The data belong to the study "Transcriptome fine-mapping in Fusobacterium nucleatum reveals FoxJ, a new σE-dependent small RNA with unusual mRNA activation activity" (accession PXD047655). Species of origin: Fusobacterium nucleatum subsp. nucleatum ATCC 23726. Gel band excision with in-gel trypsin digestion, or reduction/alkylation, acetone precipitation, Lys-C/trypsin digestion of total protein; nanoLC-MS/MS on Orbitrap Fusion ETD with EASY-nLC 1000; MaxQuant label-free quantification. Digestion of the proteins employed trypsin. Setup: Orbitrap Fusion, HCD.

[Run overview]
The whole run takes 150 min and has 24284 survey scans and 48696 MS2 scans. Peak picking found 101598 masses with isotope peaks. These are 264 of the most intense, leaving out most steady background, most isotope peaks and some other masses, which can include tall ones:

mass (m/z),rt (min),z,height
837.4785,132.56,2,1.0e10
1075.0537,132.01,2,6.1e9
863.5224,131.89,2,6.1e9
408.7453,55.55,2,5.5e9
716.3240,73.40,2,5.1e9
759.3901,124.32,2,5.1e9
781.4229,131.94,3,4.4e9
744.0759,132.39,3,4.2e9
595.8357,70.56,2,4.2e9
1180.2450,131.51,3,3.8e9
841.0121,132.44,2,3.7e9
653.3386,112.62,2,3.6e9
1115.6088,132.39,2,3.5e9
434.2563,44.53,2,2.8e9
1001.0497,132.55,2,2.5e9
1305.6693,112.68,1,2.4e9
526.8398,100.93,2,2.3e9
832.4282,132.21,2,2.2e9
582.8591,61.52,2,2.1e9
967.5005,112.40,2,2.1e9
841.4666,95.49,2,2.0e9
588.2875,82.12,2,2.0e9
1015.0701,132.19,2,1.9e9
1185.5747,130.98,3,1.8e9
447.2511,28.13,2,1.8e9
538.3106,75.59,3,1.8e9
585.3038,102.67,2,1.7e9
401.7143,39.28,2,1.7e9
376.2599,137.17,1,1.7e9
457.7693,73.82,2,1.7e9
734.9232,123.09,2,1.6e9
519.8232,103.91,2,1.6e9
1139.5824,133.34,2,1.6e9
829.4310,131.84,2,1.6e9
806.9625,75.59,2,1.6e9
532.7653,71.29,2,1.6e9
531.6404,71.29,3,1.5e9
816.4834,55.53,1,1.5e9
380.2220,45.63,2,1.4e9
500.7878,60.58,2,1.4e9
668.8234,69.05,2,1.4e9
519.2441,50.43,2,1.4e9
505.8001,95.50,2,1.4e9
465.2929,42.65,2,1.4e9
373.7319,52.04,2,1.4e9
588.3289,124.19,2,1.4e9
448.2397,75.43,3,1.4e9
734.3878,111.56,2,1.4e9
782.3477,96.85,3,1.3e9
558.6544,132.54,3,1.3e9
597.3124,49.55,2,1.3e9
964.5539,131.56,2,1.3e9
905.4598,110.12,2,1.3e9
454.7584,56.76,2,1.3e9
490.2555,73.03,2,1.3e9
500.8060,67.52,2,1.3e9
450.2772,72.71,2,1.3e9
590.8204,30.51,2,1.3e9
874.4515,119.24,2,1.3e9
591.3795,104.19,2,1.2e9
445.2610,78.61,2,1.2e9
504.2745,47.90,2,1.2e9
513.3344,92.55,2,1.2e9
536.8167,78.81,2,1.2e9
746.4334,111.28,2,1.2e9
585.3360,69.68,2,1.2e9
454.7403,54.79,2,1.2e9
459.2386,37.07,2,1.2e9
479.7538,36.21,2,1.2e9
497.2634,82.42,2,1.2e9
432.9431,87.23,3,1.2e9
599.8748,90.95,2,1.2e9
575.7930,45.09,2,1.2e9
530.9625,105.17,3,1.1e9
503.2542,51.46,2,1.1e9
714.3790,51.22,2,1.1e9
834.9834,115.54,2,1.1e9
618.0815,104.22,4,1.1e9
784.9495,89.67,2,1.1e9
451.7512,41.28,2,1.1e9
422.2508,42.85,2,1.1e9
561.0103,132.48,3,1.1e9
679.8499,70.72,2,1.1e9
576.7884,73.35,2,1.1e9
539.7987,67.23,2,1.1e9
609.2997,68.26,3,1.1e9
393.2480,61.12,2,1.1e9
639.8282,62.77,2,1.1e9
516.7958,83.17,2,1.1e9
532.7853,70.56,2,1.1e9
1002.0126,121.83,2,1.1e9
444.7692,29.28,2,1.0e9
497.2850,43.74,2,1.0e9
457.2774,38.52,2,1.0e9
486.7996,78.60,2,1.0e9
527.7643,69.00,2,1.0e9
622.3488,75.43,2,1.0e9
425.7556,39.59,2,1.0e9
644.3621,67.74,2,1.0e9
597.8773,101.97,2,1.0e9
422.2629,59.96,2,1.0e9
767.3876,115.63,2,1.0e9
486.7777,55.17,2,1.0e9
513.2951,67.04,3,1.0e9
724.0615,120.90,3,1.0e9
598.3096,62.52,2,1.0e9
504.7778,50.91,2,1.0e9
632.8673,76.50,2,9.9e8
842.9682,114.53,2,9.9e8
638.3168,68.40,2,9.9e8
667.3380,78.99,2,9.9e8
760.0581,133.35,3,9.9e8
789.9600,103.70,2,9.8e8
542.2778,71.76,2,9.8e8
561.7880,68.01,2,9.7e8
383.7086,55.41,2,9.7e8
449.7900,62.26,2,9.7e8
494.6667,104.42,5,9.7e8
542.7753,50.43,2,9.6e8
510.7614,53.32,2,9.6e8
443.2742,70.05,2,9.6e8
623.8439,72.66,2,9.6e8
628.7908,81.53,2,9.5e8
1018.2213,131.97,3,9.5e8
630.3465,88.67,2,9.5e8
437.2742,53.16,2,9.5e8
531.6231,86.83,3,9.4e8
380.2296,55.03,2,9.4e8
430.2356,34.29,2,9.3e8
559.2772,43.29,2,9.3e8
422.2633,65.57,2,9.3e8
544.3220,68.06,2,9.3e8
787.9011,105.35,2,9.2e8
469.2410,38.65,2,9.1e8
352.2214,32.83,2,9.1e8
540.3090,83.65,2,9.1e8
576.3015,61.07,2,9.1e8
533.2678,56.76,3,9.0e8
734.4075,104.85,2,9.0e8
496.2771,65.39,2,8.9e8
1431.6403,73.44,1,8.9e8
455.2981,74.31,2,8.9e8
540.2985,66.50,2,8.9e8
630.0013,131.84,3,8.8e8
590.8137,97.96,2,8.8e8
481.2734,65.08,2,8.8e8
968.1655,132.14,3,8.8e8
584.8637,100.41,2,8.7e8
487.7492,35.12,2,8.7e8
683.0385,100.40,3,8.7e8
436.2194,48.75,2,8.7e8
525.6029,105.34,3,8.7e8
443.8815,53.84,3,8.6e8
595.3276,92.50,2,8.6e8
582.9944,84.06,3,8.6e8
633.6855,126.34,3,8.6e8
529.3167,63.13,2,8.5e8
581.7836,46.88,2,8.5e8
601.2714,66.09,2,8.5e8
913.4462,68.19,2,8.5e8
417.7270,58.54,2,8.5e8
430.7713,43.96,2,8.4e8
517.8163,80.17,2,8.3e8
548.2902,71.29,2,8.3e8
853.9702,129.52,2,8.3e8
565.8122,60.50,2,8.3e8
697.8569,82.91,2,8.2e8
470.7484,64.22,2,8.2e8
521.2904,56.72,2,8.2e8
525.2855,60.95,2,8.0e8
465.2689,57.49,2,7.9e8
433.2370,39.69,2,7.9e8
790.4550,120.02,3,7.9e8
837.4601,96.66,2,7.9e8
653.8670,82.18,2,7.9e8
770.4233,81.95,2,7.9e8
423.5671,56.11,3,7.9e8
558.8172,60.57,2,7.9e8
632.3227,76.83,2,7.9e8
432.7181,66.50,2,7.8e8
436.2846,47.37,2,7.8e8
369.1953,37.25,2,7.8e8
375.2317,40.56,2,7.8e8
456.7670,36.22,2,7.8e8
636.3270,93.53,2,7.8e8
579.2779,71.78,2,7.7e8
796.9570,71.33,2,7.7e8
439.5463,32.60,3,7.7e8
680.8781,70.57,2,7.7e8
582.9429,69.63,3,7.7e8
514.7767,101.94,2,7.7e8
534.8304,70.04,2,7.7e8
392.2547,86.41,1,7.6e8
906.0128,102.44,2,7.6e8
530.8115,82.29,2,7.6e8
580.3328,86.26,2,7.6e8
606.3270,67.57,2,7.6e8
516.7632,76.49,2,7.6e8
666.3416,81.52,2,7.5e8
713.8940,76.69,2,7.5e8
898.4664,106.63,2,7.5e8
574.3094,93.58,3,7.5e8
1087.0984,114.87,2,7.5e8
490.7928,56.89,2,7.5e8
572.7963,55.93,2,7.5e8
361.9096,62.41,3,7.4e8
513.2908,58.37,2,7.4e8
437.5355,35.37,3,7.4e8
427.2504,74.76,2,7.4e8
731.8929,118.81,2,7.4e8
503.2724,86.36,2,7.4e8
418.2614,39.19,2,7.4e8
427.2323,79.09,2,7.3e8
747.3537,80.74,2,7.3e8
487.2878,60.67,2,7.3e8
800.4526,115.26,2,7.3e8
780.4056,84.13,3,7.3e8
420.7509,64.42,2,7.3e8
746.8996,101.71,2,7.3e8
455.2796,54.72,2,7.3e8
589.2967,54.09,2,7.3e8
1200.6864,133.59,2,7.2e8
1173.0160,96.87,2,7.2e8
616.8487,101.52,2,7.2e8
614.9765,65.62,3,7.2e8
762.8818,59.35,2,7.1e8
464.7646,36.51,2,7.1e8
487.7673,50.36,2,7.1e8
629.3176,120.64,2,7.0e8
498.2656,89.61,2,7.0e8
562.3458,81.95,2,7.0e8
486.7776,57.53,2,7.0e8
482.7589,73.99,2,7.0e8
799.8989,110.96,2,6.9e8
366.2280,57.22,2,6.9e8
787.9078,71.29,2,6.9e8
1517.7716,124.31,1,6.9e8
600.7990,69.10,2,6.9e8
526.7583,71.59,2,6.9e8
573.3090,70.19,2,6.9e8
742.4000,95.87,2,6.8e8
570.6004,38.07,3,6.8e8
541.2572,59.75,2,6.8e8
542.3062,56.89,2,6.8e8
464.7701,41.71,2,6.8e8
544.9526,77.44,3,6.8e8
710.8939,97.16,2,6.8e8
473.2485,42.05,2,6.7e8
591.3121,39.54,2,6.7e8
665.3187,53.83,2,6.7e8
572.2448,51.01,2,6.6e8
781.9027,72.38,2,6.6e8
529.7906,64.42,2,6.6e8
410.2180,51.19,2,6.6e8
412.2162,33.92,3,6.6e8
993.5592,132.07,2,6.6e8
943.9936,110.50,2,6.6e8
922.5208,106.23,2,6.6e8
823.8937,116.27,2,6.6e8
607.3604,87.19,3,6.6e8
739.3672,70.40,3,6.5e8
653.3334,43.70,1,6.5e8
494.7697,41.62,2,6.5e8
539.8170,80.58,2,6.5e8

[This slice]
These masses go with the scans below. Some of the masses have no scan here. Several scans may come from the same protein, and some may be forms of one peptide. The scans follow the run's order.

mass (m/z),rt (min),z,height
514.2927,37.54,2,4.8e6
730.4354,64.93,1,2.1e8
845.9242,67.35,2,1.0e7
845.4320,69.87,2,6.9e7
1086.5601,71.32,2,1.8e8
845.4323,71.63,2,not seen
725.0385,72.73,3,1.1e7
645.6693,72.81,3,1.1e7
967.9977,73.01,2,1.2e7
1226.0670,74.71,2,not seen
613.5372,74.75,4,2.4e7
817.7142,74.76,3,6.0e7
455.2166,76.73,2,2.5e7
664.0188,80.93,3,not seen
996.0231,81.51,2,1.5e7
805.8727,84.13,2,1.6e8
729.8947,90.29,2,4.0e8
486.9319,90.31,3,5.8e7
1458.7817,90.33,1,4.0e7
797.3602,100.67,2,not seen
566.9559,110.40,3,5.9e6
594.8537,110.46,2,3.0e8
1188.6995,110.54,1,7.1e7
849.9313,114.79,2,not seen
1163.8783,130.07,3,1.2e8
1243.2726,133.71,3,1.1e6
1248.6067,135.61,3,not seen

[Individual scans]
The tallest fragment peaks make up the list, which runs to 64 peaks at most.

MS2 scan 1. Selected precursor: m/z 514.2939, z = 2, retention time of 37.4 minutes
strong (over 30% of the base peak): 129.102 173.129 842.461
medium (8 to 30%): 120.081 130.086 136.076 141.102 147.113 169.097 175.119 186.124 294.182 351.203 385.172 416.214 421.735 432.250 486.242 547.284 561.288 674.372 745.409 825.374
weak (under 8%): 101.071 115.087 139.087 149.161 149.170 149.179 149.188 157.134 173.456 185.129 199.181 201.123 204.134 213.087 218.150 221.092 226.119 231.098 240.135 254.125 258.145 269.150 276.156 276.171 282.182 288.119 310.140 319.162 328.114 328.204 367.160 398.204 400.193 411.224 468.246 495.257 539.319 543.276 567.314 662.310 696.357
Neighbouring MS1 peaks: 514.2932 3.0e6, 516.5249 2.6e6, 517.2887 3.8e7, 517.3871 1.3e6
What it could be:
1. GKPALEGVEK: 0.99
From: Electron transfer flavoprotein subunit beta (etfB, D5REL2)
Peak annotations: 147.113 y1, 276.156 y2, 432.250 y4, 561.288 y5, 674.372 y6, 745.409 y7, 842.461 y8, 421.735 y8^2, 186.124 b2, 129.102 y1-H2O, 130.086 y1-NH3, 258.145 y2-H2O, 543.276 y5-H2O, 169.097 b2-NH3, 282.182 int PAL, 411.224 int PALE, 468.246 int PALEG, 567.314 int PALEGV

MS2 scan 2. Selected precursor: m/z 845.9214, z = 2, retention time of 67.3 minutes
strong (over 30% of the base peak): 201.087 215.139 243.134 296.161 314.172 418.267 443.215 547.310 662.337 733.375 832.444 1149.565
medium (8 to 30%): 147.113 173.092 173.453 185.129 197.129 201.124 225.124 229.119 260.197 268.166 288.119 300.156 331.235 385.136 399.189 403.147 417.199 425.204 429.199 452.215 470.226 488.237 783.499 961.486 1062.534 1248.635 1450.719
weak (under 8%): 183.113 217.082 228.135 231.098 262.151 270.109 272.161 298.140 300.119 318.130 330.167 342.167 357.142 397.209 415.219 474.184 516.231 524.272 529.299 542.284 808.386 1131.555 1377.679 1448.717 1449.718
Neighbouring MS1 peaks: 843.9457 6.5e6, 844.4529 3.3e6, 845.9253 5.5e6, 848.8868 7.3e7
What it could be:
1. EIAEVSTEVAN[Deamidated]ESAIK: 0.99
From: Electron transfer flavoprotein subunit beta (etfB, D5REL2)
Peak annotations: 147.113 y1, 260.197 y2, 331.235 y3, 418.267 y4, 547.310 y5, 662.337 y6, 733.375 y7, 832.444 y8, 961.486 y9, 1062.534 y10, 1149.565 y11, 1248.635 y12, 1377.679 y13, 1448.717 y14, 243.134 b2, 314.172 b3, 443.215 b4, 542.284 b5, 529.299 y5-H2O, 1131.555 y11-H2O, 225.124 b2-H2O, 296.161 b3-H2O, 425.204 b4-H2O, 524.272 b5-H2O, 215.139 a2, 415.219 a4, 173.092 int AE-CO, 185.129 int IA, 201.087 int AE, 201.124 int EV-CO, 217.082 int ES, 229.119 int EV, 231.098 int TE, 270.109 int ESA-H2O, 272.161 int SAI, 288.119 int ESA, 300.119 int STE-H2O, 300.156 int AEV, 318.130 int STE, 330.167 int TEV, 403.147 int AN[Deamidated]ES, 417.199 int EVST, 1449.718 y14+i, 1450.719 y14+2i

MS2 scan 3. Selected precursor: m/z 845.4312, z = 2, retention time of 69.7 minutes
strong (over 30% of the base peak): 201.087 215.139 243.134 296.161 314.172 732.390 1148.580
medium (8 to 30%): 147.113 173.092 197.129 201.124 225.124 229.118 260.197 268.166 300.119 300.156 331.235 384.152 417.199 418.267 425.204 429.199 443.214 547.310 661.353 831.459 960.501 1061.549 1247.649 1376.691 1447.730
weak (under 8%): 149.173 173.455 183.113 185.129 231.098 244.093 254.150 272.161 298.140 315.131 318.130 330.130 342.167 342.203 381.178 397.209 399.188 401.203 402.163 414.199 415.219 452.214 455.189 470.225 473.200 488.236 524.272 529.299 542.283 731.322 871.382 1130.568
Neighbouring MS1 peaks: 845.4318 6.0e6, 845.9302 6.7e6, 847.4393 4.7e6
Relative to scan 2, the neutral mass is about 0.98 Da lighter. The peaks in common include that scan's b3, b4, b5, y1, y2, y3, y4 and y5. Shifted by that mass: scan 2's y6 to 661.353, y7 to 732.390, y8 to 831.459, y9 to 960.501, y10 to 1061.549.
What it could be:
1. EIAEVSTEVANESAIK: 0.99
From: Electron transfer flavoprotein subunit beta (etfB, D5REL2)
Peak annotations: 147.113 y1, 260.197 y2, 331.235 y3, 418.267 y4, 547.310 y5, 661.353 y6, 732.390 y7, 831.459 y8, 960.501 y9, 1061.549 y10, 1148.580 y11, 1247.649 y12, 1376.691 y13, 1447.730 y14, 243.134 b2, 314.172 b3, 443.214 b4, 542.283 b5, 529.299 y5-H2O, 1130.568 y11-H2O, 225.124 b2-H2O, 296.161 b3-H2O, 425.204 b4-H2O, 524.272 b5-H2O, 215.139 a2, 415.219 a4, 173.092 int AE-CO, 185.129 int IA, 201.087 int AE, 201.124 int EV-CO, 229.118 int EV, 231.098 int TE, 244.093 int NE, 254.150 int SAI-H2O, 272.161 int SAI, 300.119 int STE-H2O, 300.156 int AEV, 315.131 int ANE, 318.130 int STE, 401.203 int TEVA, 402.163 int ANES, 414.199 int EVAN, 417.199 int EVST

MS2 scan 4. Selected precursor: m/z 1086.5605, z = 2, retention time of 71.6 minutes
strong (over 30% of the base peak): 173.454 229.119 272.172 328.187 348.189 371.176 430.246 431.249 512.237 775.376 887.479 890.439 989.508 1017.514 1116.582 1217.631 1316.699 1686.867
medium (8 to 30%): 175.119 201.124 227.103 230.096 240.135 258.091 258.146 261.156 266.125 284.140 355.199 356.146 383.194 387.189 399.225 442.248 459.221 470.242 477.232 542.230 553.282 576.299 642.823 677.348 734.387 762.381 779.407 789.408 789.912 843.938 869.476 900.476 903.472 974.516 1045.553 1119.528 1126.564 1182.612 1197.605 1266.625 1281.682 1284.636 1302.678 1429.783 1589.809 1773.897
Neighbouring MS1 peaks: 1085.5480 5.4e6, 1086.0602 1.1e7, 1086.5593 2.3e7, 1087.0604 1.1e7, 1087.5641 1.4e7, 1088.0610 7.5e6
What it could be:
1. VEVASPC[Carbamidomethyl]LVTVNKPNYEPR: 0.70
2. VEVASPC[Carbamidomethyl]IVTVNKPNYEPR: 0.25
The sequence fits with Ile and with Leu.
From: Electron transfer flavoprotein subunit beta (etfB, D5REL2)
Peak annotations for the first candidate: 175.119 y1, 272.172 y2, 775.376 y6, 903.472 y7, 1017.514 y8, 1116.582 y9, 1217.631 y10, 1316.699 y11, 1429.783 y12, 1589.809 y13, 1686.867 y14, 843.938 y14^2, 1773.897 y15, 229.119 b2, 328.187 b3, 399.225 b4, 201.124 a2, 227.103 int EP, 230.096 int PC[Carbamidomethyl]-CO, 240.135 int VAS-H2O, 258.091 int PC[Carbamidomethyl], 258.146 int VAS, 355.199 int VASP, 371.176 int PC[Carbamidomethyl]L, 387.189 int EVAS, 470.242 int PC[Carbamidomethyl]LV

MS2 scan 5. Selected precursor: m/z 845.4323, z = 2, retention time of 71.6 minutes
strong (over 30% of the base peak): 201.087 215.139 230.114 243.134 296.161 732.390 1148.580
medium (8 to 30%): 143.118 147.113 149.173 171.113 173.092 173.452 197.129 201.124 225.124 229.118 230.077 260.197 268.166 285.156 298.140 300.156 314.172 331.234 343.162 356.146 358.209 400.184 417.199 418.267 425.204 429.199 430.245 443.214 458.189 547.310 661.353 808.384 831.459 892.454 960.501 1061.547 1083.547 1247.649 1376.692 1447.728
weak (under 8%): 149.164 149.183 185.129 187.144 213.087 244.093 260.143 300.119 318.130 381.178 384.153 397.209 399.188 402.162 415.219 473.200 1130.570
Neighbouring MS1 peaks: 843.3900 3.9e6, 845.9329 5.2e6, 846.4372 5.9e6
Same precursor as scan 3, but 2 min later. Recurring here: scan 3's y7, y8, y9, y10, y11, y12, y13 and y14.
What it could be:
1. EIAEVSTEVANESAIK: 0.99
From: Electron transfer flavoprotein subunit beta (etfB, D5REL2)
Peak annotations: 147.113 y1, 260.197 y2, 331.234 y3, 418.267 y4, 547.310 y5, 661.353 y6, 732.390 y7, 831.459 y8, 960.501 y9, 1061.547 y10, 1148.580 y11, 1247.649 y12, 1376.692 y13, 1447.728 y14, 243.134 b2, 314.172 b3, 443.214 b4, 1130.570 y11-H2O, 225.124 b2-H2O, 296.161 b3-H2O, 425.204 b4-H2O, 215.139 a2, 415.219 a4, 143.118 int VA-CO, 171.113 int VA, 173.092 int AE-CO, 185.129 int IA, 201.087 int AE, 201.124 int EV-CO, 229.118 int EV, 244.093 int NE, 285.156 int VAN, 300.119 int STE-H2O, 300.156 int AEV, 318.130 int STE, 402.162 int ANES, 417.199 int EVST

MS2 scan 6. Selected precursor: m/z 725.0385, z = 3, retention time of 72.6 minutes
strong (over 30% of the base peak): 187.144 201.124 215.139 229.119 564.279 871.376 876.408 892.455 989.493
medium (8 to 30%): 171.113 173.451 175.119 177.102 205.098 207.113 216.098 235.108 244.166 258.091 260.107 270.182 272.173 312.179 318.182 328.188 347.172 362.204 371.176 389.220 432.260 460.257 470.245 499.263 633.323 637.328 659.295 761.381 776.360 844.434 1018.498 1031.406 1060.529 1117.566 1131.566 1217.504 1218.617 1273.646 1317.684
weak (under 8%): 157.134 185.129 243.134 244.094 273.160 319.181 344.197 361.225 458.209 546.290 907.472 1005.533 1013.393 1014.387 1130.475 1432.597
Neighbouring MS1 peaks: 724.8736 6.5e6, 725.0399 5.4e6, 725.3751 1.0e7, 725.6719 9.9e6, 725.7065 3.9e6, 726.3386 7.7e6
What it could be:
1. VEVASPC[Carbamidomethyl]LVTVNKPN[Deamidated]YEPR: 0.70
2. VEVASPC[Carbamidomethyl]IVTVNKPN[Deamidated]YEPR: 0.30
The sequence fits with Ile and with Leu.
From: Electron transfer flavoprotein subunit beta (etfB, D5REL2)
Peak annotations for the first candidate: 175.119 y1, 272.173 y2, 564.279 y4, 776.360 y6, 1018.498 y8, 1117.566 y9, 1218.617 y10, 1317.684 y11, 844.434 y14^2, 229.119 b2, 328.188 b3, 201.124 a2, 371.176 int PC[Carbamidomethyl]L, 458.209 int SPC[Carbamidomethyl]L, 470.245 int PC[Carbamidomethyl]LV

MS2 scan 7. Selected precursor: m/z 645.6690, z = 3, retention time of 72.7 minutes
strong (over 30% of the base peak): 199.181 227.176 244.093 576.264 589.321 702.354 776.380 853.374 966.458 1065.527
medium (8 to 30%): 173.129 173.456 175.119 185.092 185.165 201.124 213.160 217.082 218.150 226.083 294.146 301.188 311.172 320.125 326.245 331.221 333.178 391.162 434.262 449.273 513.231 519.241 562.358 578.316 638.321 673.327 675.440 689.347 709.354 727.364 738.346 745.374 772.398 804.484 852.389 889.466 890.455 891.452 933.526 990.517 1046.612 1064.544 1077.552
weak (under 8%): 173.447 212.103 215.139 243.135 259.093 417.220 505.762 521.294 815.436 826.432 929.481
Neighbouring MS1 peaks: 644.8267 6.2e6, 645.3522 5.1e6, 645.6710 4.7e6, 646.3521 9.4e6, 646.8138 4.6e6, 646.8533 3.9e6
What it could be:
1. ETKGDITVTTLSLGGEDAK: 0.99
From: Electron transfer flavoprotein subunit beta (etfB, D5REL2)
Peak annotations: 218.150 y2, 333.178 y3, 519.241 y5, 576.264 y6, 689.347 y7, 776.380 y8, 889.466 y9, 990.517 y10, 745.374 b7, 201.124 y2-NH3, 513.231 b5-H2O, 727.364 b7-H2O, 826.432 b8-H2O
Probable co-eluting peptide: ENIEEIISSKK [z=2] - 244.093 b2, 449.273 y4, 562.358 y5, 675.440 y6, 804.484 y7, 933.526 y8, 1046.612 y9

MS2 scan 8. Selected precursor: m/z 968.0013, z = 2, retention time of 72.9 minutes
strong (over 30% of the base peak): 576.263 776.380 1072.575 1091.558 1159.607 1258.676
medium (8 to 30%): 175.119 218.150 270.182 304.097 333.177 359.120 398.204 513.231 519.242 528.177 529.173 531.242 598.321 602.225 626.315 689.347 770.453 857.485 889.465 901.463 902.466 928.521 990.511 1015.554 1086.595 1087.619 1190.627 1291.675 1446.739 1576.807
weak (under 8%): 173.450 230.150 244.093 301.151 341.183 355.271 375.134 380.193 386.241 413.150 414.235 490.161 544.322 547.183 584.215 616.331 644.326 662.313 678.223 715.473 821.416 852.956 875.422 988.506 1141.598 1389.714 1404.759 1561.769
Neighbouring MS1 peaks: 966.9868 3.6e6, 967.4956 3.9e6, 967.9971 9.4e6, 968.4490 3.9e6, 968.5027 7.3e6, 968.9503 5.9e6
The same neutral mass as scan 7, at another charge and at about the same time. The peaks in common include that scan's y2, y3, y5, y6, y7, y8, y9 and y10.
What it could be:
1. ETKGDITVTTLSLGGEDAK: 0.99
From: Electron transfer flavoprotein subunit beta (etfB, D5REL2)
Peak annotations: 218.150 y2, 333.177 y3, 519.242 y5, 576.263 y6, 689.347 y7, 776.380 y8, 889.465 y9, 990.511 y10, 1091.558 y11, 1190.627 y12, 1291.675 y13, 1404.759 y14, 1576.807 y16, 852.956 y17^2, 531.242 b5, 644.326 b6, 341.183 b3-H2O, 398.204 b4-H2O, 513.231 b5-H2O, 626.315 b6-H2O, 616.331 a6, 230.150 int TK, 244.093 int GGE, 301.151 int KGD, 359.120 int GGED, 414.235 int KGDI

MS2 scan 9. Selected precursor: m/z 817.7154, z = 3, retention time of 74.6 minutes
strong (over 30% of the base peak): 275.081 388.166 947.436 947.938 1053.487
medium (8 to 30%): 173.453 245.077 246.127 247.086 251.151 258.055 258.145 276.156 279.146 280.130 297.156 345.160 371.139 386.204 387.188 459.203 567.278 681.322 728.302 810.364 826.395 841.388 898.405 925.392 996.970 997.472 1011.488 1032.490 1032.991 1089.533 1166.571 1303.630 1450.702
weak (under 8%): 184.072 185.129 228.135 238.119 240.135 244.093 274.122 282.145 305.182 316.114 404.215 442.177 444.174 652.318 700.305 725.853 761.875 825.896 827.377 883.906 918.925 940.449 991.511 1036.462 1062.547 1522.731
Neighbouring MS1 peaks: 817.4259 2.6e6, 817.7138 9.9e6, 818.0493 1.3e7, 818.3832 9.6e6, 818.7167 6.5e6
What it could be:
1. NC[Carbamidomethyl]LAVGADEAFHIKDENYQEK: 0.99
From: Electron transfer flavoprotein subunit beta (etfB, D5REL2)
Peak annotations: 276.156 y2, 404.215 y3, 567.278 y4, 681.322 y5, 810.364 y6, 925.392 y7, 1053.487 y8, 1166.571 y9, 1303.630 y10, 652.318 y10^2, 1450.702 y11, 725.853 y11^2, 825.896 y13^2, 918.925 y15^2, 947.436 y16^2, 996.970 y17^2, 1032.490 y18^2, 275.081 b2, 388.166 b3, 459.203 b4, 258.145 y2-H2O, 386.204 y3-H2O, 387.188 y3-NH3, 1036.462 y8-NH3, 258.055 b2-NH3, 371.139 b3-NH3, 442.177 b4-NH3, 247.086 a2, 185.129 int LA, 228.135 int AVG, 244.093 int EN, 245.077 int DE, 246.127 int C[Carbamidomethyl]L-CO, 251.151 int HI, 274.122 int C[Carbamidomethyl]L, 316.114 int ADE, 345.160 int C[Carbamidomethyl]LA, 826.395 y13^2+i, 947.938 y16^2+i, 997.472 y17^2+i, 1032.991 y18^2+i

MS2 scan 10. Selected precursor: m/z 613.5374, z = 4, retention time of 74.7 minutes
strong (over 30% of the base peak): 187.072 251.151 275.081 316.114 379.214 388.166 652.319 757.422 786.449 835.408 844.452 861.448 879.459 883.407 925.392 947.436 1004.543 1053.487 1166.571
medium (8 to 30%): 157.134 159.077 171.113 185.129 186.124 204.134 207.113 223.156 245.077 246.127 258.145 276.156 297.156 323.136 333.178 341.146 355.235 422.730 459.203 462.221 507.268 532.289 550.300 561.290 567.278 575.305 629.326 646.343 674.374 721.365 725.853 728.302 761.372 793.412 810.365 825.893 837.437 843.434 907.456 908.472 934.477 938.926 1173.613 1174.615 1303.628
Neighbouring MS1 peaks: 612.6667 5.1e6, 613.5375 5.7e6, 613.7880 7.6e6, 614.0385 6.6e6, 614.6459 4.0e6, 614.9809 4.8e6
Same neutral mass as scan 9, at another charge and at about the same time. Shared peaks include scan 9's y7, y8, y9, y10, y10^2, y11^2, y13^2 and y16^2.
What it could be:
1. NC[Carbamidomethyl]LAVGADEAFHIKDENYQEK: 0.99
From: Electron transfer flavoprotein subunit beta (etfB, D5REL2)
Peak annotations: 276.156 y2, 567.278 y4, 810.365 y6, 925.392 y7, 1053.487 y8, 1166.571 y9, 1303.628 y10, 652.319 y10^2, 725.853 y11^2, 761.372 y12^2, 825.893 y13^2, 883.407 y14^2, 947.436 y16^2, 275.081 b2, 388.166 b3, 459.203 b4, 258.145 y2-H2O, 938.926 y16-NH3^2, 316.114 int ADE
Probable co-eluting peptide: GQLHAVDNVNFAIEEGK [z=3] - 204.134 y2, 333.178 y3, 462.221 y4, 507.268 b5, 575.305 y5, 646.343 y6, 721.365 b7, 793.412 y7, 835.408 b8, 907.456 y8, 934.477 b9

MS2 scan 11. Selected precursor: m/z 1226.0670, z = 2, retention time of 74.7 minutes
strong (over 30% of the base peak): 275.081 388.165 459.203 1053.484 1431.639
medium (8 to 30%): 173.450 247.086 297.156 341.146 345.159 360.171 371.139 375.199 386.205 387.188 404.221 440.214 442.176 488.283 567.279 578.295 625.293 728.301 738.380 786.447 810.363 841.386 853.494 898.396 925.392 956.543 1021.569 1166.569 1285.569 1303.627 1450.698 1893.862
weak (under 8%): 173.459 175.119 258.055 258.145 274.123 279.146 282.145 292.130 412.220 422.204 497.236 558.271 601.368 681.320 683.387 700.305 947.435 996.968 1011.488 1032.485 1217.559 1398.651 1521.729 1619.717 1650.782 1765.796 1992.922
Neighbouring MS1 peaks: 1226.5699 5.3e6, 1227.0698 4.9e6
Same neutral mass as scan 10, at another charge and at about the same time. Recurring here: scan 10's b4, y4, y6, y7, y8, y9, y10 and y16^2.
What it could be:
1. NC[Carbamidomethyl]LAVGADEAFHIKDENYQEK: 0.99
From: Electron transfer flavoprotein subunit beta (etfB, D5REL2)
Peak annotations: 567.279 y4, 681.320 y5, 810.363 y6, 925.392 y7, 1053.484 y8, 1166.569 y9, 1303.627 y10, 1450.698 y11, 1521.729 y12, 1650.782 y13, 1765.796 y14, 1893.862 y16, 947.435 y16^2, 1992.922 y17, 996.968 y17^2, 1032.485 y18^2, 275.081 b2, 388.165 b3, 459.203 b4, 558.271 b5, 1285.569 b12, 1398.651 b13, 258.145 y2-H2O, 386.205 y3-H2O, 387.188 y3-NH3, 258.055 b2-NH3, 371.139 b3-NH3, 442.176 b4-NH3, 247.086 a2, 360.171 a3, 1217.559 parent-NH3^2, 274.123 int C[Carbamidomethyl]L, 292.130 int YQ, 345.159 int C[Carbamidomethyl]LA

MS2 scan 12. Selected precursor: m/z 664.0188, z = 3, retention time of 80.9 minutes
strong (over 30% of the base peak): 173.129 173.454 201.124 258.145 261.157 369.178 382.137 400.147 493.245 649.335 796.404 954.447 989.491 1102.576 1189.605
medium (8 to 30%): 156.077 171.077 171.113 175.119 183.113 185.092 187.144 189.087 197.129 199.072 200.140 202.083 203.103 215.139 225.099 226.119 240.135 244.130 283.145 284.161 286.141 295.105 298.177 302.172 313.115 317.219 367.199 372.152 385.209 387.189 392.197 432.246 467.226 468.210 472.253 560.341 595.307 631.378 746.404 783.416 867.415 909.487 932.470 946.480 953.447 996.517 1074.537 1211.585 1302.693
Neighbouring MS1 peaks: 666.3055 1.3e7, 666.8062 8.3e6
What it could be:
1. GDITVTTLSLGGEDAKN[Deamidated]GLK: 0.98
From: Electron transfer flavoprotein subunit beta (etfB, D5REL2)
Peak annotations: 317.219 y3, 432.246 y4, 560.341 y5, 631.378 y6, 746.404 y7, 932.470 y9, 989.491 y10, 1102.576 y11, 1189.605 y12, 595.307 y12^2, 1302.693 y13, 286.141 b3, 387.189 b4, 369.178 b4-H2O, 258.145 a3, 284.161 int TVT-H2O, 302.172 int TVT

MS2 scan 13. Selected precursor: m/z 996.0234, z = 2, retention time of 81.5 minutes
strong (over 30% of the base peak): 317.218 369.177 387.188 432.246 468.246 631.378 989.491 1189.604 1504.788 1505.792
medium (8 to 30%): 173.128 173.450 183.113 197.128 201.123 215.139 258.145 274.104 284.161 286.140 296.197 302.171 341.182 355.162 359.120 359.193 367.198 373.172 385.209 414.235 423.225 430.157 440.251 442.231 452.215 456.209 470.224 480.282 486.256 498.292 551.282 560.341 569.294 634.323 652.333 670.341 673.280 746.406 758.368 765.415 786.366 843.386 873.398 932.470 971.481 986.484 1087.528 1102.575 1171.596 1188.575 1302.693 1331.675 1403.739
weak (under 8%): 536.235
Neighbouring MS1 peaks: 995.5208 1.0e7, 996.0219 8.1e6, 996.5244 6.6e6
What it could be:
1. GDITVTTLSLGGEDAKN[Deamidated]GLK as its M+1 isotope: 0.70
From: Electron transfer flavoprotein subunit beta (etfB, D5REL2), if the peptide is right
Peak annotations: 317.218 y3, 432.246 y4, 560.341 y5, 631.378 y6, 746.406 y7, 932.470 y9, 989.491 y10, 1102.575 y11, 1189.604 y12, 1302.693 y13, 1403.739 y14, 1504.788 y15, 286.140 b3, 387.188 b4, 486.256 b5, 414.235 y4-H2O, 971.481 y10-H2O, 1171.596 y12-H2O, 369.177 b4-H2O, 468.246 b5-H2O, 569.294 b6-H2O, 670.341 b7-H2O, 258.145 a3, 359.193 a4, 173.128 int TV-CO, 183.113 int TV-H2O, 197.128 int IT-H2O, 201.123 int TV, 215.139 int IT, 284.161 int TVT-H2O, 302.171 int TVT, 359.120 int GGED, 1505.792 y15+i

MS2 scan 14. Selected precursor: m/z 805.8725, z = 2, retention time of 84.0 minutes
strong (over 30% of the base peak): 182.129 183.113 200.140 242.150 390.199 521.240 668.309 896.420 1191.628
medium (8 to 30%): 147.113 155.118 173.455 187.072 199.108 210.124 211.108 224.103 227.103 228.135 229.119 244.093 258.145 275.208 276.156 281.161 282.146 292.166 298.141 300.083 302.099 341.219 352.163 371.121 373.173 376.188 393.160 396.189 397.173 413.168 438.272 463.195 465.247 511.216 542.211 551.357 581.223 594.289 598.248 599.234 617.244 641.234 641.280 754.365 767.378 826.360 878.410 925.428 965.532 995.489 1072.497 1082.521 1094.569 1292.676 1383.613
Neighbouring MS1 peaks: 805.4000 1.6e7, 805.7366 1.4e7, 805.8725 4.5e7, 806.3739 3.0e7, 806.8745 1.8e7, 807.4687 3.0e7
What it could be:
1. QVADDSVEVFMNEK: 0.99
From: Electron transfer flavoprotein subunit beta (etfB, D5REL2)
Peak annotations: 147.113 y1, 276.156 y2, 390.199 y3, 521.240 y4, 668.309 y5, 767.378 y6, 896.420 y7, 995.489 y8, 1082.521 y9, 1383.613 y12, 228.135 b2, 258.145 y2-H2O, 373.173 y3-NH3, 878.410 y7-H2O, 210.124 b2-H2O, 211.108 b2-NH3, 281.161 b3-H2O, 282.146 b3-NH3, 396.189 b4-H2O, 397.173 b4-NH3, 511.216 b5-H2O, 598.248 b6-H2O, 599.234 b6-NH3, 826.360 b8-H2O, 925.428 b9-H2O, 1072.497 b10-H2O, 200.140 a2, 187.072 int AD, 229.119 int VE, 244.093 int NE, 302.099 int ADD, 376.188 int EVF, 393.160 int FMN

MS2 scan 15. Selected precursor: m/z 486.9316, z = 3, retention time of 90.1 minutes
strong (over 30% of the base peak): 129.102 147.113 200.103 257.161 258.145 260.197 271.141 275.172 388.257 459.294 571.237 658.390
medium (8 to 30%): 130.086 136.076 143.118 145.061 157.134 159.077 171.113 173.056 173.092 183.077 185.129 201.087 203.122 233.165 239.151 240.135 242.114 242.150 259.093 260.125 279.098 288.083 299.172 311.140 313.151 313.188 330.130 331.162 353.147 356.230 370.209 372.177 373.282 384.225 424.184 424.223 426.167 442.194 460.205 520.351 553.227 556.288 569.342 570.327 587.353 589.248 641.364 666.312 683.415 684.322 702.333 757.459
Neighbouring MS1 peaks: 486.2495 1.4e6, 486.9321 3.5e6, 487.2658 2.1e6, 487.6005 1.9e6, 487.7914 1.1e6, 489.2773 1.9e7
What it could be:
1. TGTAEELVAQAIQK: 0.99
From: Electron transfer flavoprotein subunit beta (etfB, D5REL2)
Peak annotations: 147.113 y1, 275.172 y2, 388.257 y3, 459.294 y4, 587.353 y5, 658.390 y6, 757.459 y7, 159.077 b2, 260.125 b3, 331.162 b4, 460.205 b5, 589.248 b6, 702.333 b7, 129.102 y1-H2O, 130.086 y1-NH3, 257.161 y2-H2O, 258.145 y2-NH3, 570.327 y5-NH3, 641.364 y6-NH3, 242.114 b3-H2O, 313.151 b4-H2O, 442.194 b5-H2O, 571.237 b6-H2O, 684.322 b7-H2O, 143.118 int VA-CO, 157.134 int AI-CO, 171.113 int VA, 173.092 int TA, 183.077 int AE-H2O, 185.129 int AI, 200.103 int AQ, 201.087 int AE, 242.150 int IQ, 259.093 int EE, 271.141 int AQA, 299.172 int VAQ, 313.188 int QAI, 330.130 int AEE, 370.209 int VAQA, 372.177 int EEL, 384.225 int AQAI

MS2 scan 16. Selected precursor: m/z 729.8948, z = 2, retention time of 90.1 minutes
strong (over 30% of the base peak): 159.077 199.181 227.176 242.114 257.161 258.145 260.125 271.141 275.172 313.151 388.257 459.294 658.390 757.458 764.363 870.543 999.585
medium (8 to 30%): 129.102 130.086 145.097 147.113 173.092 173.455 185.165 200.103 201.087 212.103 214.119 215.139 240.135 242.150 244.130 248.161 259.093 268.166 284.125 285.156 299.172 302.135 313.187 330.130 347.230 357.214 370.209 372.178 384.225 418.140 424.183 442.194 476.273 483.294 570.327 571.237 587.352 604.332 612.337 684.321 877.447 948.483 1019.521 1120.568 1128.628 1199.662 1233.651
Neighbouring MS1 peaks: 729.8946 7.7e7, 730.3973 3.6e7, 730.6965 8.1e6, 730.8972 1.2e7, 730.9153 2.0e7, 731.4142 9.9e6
Same neutral mass as scan 15, in a different charge state and at about the same time. Shared peaks include scan 15's b3, y1, y2, y3, y4, y5, y6 and y7.
What it could be:
1. TGTAEELVAQAIQK: 0.99
From: Electron transfer flavoprotein subunit beta (etfB, D5REL2)
Peak annotations: 147.113 y1, 275.172 y2, 388.257 y3, 459.294 y4, 587.352 y5, 658.390 y6, 757.458 y7, 870.543 y8, 999.585 y9, 1128.628 y10, 1199.662 y11, 159.077 b2, 260.125 b3, 129.102 y1-H2O, 130.086 y1-NH3, 257.161 y2-H2O, 258.145 y2-NH3, 570.327 y5-NH3, 242.114 b3-H2O, 313.151 b4-H2O, 442.194 b5-H2O, 571.237 b6-H2O, 684.321 b7-H2O, 145.097 int TA-CO, 173.092 int TA, 200.103 int AQ, 201.087 int AE, 242.150 int IQ, 259.093 int EE, 271.141 int AQA, 284.125 int TAE-H2O, 299.172 int VAQ, 302.135 int TAE, 313.187 int QAI, 330.130 int AEE, 370.209 int VAQA, 372.178 int EEL, 384.225 int AQAI
Probable co-eluting peptide: LIITAAIC[Carbamidomethyl]GAEVTK [z=2] - 227.176 b2, 248.161 y2, 347.230 y3, 476.273 y4, 604.332 y6, 764.363 y7, 877.447 y8, 948.483 y9, 1019.521 y10, 1120.568 y11, 1233.651 y12

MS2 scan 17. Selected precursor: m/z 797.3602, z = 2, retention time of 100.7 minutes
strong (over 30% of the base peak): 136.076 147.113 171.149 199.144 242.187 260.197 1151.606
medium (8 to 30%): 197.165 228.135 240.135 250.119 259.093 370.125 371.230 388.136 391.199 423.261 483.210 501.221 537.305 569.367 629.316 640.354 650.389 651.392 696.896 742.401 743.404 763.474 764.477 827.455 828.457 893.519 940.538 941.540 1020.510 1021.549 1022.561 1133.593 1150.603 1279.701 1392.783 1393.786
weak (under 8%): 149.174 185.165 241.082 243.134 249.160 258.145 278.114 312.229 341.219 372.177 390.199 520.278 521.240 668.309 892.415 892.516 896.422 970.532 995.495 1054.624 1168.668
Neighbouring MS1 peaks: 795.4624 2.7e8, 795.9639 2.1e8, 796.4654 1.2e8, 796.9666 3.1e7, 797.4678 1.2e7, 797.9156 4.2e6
Compared with scan 14, this peptide measures about 17.02 Da lighter. Shared peaks include scan 14's y1, y3, y4, y5, y7 and y8.
What it could be:
1. [Gln->pyro-Glu]-QVADDSVEVFMNEK: 0.90
From: Electron transfer flavoprotein subunit beta (etfB, D5REL2)
Peak annotations: 147.113 y1, 390.199 y3, 521.240 y4, 668.309 y5, 896.422 y7, 995.495 y8, 258.145 y2-H2O

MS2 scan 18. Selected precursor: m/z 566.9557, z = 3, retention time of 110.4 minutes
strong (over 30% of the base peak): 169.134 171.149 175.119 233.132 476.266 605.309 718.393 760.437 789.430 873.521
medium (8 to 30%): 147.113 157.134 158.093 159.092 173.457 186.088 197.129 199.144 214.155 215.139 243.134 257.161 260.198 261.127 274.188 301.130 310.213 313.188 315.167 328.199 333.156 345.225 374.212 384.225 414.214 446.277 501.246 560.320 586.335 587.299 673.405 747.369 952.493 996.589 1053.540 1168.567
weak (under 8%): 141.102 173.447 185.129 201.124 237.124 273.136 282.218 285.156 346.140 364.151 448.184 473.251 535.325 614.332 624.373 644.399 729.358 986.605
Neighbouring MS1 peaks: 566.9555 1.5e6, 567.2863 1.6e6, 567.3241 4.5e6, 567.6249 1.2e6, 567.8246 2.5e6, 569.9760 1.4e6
What it could be:
1. VVNAFDTYALEMAVR: 0.99
From: Electron transfer flavoprotein subunit beta (etfB, D5REL2)
Peak annotations: 175.119 y1, 274.188 y2, 345.225 y3, 476.266 y4, 605.309 y5, 718.393 y6, 789.430 y7, 952.493 y8, 1053.540 y9, 1168.567 y10, 199.144 b2, 313.188 b3, 384.225 b4, 747.369 b7, 158.093 y1-NH3, 257.161 y2-NH3, 328.199 y3-NH3, 587.299 y5-H2O, 729.358 b7-H2O, 171.149 a2, 157.134 int AL-CO, 185.129 int AL, 186.088 int NA, 215.139 int LE-CO, 243.134 int LE, 285.156 int VNA, 333.156 int NAF, 346.140 int FDT-H2O, 364.151 int FDT, 448.184 int NAFD
Probable co-eluting peptide: M[Oxidation]LISLNWLK [z=2] - 147.113 y1, 260.198 y2, 261.127 b2, 374.212 b3, 446.277 y3, 560.320 y4, 673.405 y5, 760.437 y6, 873.521 y7, 986.605 y8

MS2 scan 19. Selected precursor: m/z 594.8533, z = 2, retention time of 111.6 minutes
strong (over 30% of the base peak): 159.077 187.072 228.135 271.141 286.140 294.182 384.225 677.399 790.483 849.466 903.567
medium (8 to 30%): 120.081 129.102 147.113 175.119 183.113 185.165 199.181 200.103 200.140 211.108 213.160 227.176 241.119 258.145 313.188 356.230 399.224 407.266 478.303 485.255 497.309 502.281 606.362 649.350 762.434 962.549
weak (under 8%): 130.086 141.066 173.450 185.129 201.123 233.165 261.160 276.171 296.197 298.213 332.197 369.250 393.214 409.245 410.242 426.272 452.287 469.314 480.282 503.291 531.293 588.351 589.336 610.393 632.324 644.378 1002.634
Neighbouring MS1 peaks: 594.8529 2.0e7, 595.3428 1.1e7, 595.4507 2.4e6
What it could be:
1. DAVIIAQALFK: 0.99
From: Electron transfer flavoprotein subunit beta (etfB, D5REL2)
Peak annotations: 147.113 y1, 294.182 y2, 407.266 y3, 478.303 y4, 606.362 y5, 677.399 y6, 790.483 y7, 903.567 y8, 452.287 y8^2, 1002.634 y9, 187.072 b2, 286.140 b3, 399.224 b4, 129.102 y1-H2O, 130.086 y1-NH3, 276.171 y2-H2O, 589.336 y5-NH3, 159.077 a2, 258.145 a3, 185.129 int IA, 185.165 int VI-CO, 199.181 int II-CO, 200.103 int AQ, 213.160 int VI, 227.176 int II, 233.165 int LF-CO, 261.160 int LF, 271.141 int AQA, 298.213 int IIA, 313.188 int IAQ, 332.197 int ALF, 384.225 int IAQA, 426.272 int IIAQ, 120.081 imm. F
Probable co-eluting peptide: LNISIFPMVR [z=2] - 175.119 y1, 228.135 b2, 502.281 y4, 649.350 y5, 762.434 y6, 849.466 y7, 962.549 y8

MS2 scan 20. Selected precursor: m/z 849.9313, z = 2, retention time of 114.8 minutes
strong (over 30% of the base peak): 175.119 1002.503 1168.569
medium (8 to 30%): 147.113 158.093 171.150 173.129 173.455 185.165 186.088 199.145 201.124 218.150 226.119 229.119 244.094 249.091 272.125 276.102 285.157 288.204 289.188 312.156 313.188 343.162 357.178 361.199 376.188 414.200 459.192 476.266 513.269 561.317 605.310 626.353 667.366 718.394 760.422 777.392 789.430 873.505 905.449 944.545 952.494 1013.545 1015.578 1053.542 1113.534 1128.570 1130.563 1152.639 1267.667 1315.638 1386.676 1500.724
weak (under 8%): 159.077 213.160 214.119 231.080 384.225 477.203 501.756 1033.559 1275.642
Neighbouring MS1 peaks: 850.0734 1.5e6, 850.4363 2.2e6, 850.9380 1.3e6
Same neutral mass as scan 18, at another charge, but 4 min later. Recurring here: that scan's y1, y4, y5, y6, y7, y8, y9 and y10.
What it could be:
1. VVNAFDTYALEMAVR: 0.99
From: Electron transfer flavoprotein subunit beta (etfB, D5REL2)
Peak annotations: 175.119 y1, 476.266 y4, 605.310 y5, 718.394 y6, 789.430 y7, 952.494 y8, 1053.542 y9, 1168.569 y10, 1315.638 y11, 1386.676 y12, 1500.724 y13, 199.145 b2, 313.188 b3, 384.225 b4, 158.093 y1-NH3, 171.150 a2, 285.157 int VNA

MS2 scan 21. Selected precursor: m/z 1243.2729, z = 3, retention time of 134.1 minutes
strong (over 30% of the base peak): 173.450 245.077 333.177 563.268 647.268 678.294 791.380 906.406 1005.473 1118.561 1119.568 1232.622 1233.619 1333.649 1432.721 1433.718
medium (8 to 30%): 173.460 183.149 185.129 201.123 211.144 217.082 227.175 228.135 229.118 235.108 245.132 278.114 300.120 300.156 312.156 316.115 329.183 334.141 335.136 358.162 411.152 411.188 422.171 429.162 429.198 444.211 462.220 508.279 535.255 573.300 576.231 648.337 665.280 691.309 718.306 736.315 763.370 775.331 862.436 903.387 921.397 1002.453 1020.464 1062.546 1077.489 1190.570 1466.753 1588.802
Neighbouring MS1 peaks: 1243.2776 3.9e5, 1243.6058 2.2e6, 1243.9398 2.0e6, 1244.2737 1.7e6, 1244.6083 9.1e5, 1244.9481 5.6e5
What it could be:
1. ETTDFAAGQVGIMLADELNYGVVTNLVDIDTEGEK: 0.99
From: Electron transfer flavoprotein subunit beta (etfB, D5REL2)
Peak annotations: 333.177 y3, 462.220 y4, 563.268 y5, 678.294 y6, 791.380 y7, 906.406 y8, 1005.473 y9, 1118.561 y10, 1333.649 y12, 1432.721 y13, 1588.802 y15, 665.280 b6, 736.315 b7, 921.397 b9, 1020.464 b10, 1077.489 b11, 1190.570 b12, 444.211 y4-H2O, 429.162 b4-H2O, 576.231 b5-H2O, 647.268 b6-H2O, 718.306 b7-H2O, 775.331 b8-H2O, 903.387 b9-H2O, 1002.453 b10-H2O, 185.129 int LA, 201.123 int VT, 217.082 int TD, 228.135 int QV, 229.118 int DI, 245.077 int DE, 245.132 int IM, 278.114 int NY, 300.156 int LAD, 316.115 int ADE, 329.183 int TNL, 334.141 int DFA, 335.136 int NYG, 358.162 int DEL, 429.198 int LADE, 1433.718 y13+i

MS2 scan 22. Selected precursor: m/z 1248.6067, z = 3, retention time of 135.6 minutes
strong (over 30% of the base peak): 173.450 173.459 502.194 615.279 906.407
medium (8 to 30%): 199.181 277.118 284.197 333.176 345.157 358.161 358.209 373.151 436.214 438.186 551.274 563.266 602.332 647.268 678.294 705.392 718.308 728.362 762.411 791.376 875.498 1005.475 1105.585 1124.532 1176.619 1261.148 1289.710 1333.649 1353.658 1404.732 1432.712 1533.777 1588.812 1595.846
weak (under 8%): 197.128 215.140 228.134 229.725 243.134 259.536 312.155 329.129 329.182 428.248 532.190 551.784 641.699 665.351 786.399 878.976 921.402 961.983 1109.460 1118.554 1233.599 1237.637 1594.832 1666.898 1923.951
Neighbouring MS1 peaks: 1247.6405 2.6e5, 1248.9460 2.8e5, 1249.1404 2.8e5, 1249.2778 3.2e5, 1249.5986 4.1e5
Compared with scan 21, this peptide measures about 16.00 Da heavier. The peaks in common include scan 21's y6, y7, y8, y9, y10, y12, y13 and y15.
What it could be:
1. ETTDFAAGQVGIM[Oxidation]LADELNYGVVTNLVDIDTEGEK: 0.90
From: Electron transfer flavoprotein subunit beta (etfB, D5REL2)
Peak annotations: 333.176 y3, 563.266 y5, 678.294 y6, 791.376 y7, 906.407 y8, 1005.475 y9, 1118.554 y10, 1333.649 y12, 1432.712 y13, 1588.812 y15, 921.402 b9, 551.274 y10-NH3^2, 786.399 y15-NH3^2, 1353.658 y25-H2O^2, 647.268 b6-H2O, 718.308 b7-H2O, 329.182 int TNL, 358.161 int DEL, 428.248 int VTNL

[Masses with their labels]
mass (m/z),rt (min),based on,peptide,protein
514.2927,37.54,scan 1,GKPALEGVEK,etfB
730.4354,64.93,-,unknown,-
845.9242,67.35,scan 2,EIAEVSTEVAN[Deamidated]ESAIK,etfB
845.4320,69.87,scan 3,EIAEVSTEVANESAIK,etfB
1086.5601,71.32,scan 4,VEVASPC[Carbamidomethyl]LVTVNKPNYEPR (I or L uncertain),etfB
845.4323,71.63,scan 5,EIAEVSTEVANESAIK,etfB
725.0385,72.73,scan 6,VEVASPC[Carbamidomethyl]LVTVNKPN[Deamidated]YEPR (I or L uncertain),etfB
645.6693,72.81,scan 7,ETKGDITVTTLSLGGEDAK,etfB
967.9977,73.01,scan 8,ETKGDITVTTLSLGGEDAK,etfB
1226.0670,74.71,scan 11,NC[Carbamidomethyl]LAVGADEAFHIKDENYQEK,etfB
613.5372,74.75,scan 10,NC[Carbamidomethyl]LAVGADEAFHIKDENYQEK,etfB
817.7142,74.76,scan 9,NC[Carbamidomethyl]LAVGADEAFHIKDENYQEK,etfB
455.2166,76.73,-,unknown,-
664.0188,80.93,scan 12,GDITVTTLSLGGEDAKN[Deamidated]GLK,etfB
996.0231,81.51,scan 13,GDITVTTLSLGGEDAKN[Deamidated]GLK as its M+1 isotope (uncertain),"etfB, if the peptide is right"
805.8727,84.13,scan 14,QVADDSVEVFMNEK,etfB
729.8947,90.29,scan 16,TGTAEELVAQAIQK,etfB
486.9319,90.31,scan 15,TGTAEELVAQAIQK,etfB
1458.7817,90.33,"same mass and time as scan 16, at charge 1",TGTAEELVAQAIQK,etfB
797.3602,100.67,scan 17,[Gln->pyro-Glu]-QVADDSVEVFMNEK,etfB
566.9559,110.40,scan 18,VVNAFDTYALEMAVR,etfB
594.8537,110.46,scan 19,DAVIIAQALFK,etfB
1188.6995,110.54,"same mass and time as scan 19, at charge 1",DAVIIAQALFK,etfB
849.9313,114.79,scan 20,VVNAFDTYALEMAVR,etfB
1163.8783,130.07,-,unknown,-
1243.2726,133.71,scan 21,ETTDFAAGQVGIMLADELNYGVVTNLVDIDTEGEK,etfB
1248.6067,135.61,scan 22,ETTDFAAGQVGIM[Oxidation]LADELNYGVVTNLVDIDTEGEK,etfB

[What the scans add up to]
- Scans 1, 2, 3, 4, 5, 6, 7, 8, 9, 10, 11, 12, 14, 15, 16, 17, 18, 19, 20, 21 and 22: 11 peptides of Electron transfer flavoprotein subunit beta (etfB, D5REL2). These scans cover residues 9-22, 24-48, 51-105, 126-160, 174-192, 206-221 and 239-252 of its 259 residues. Scan 13 may belong here too.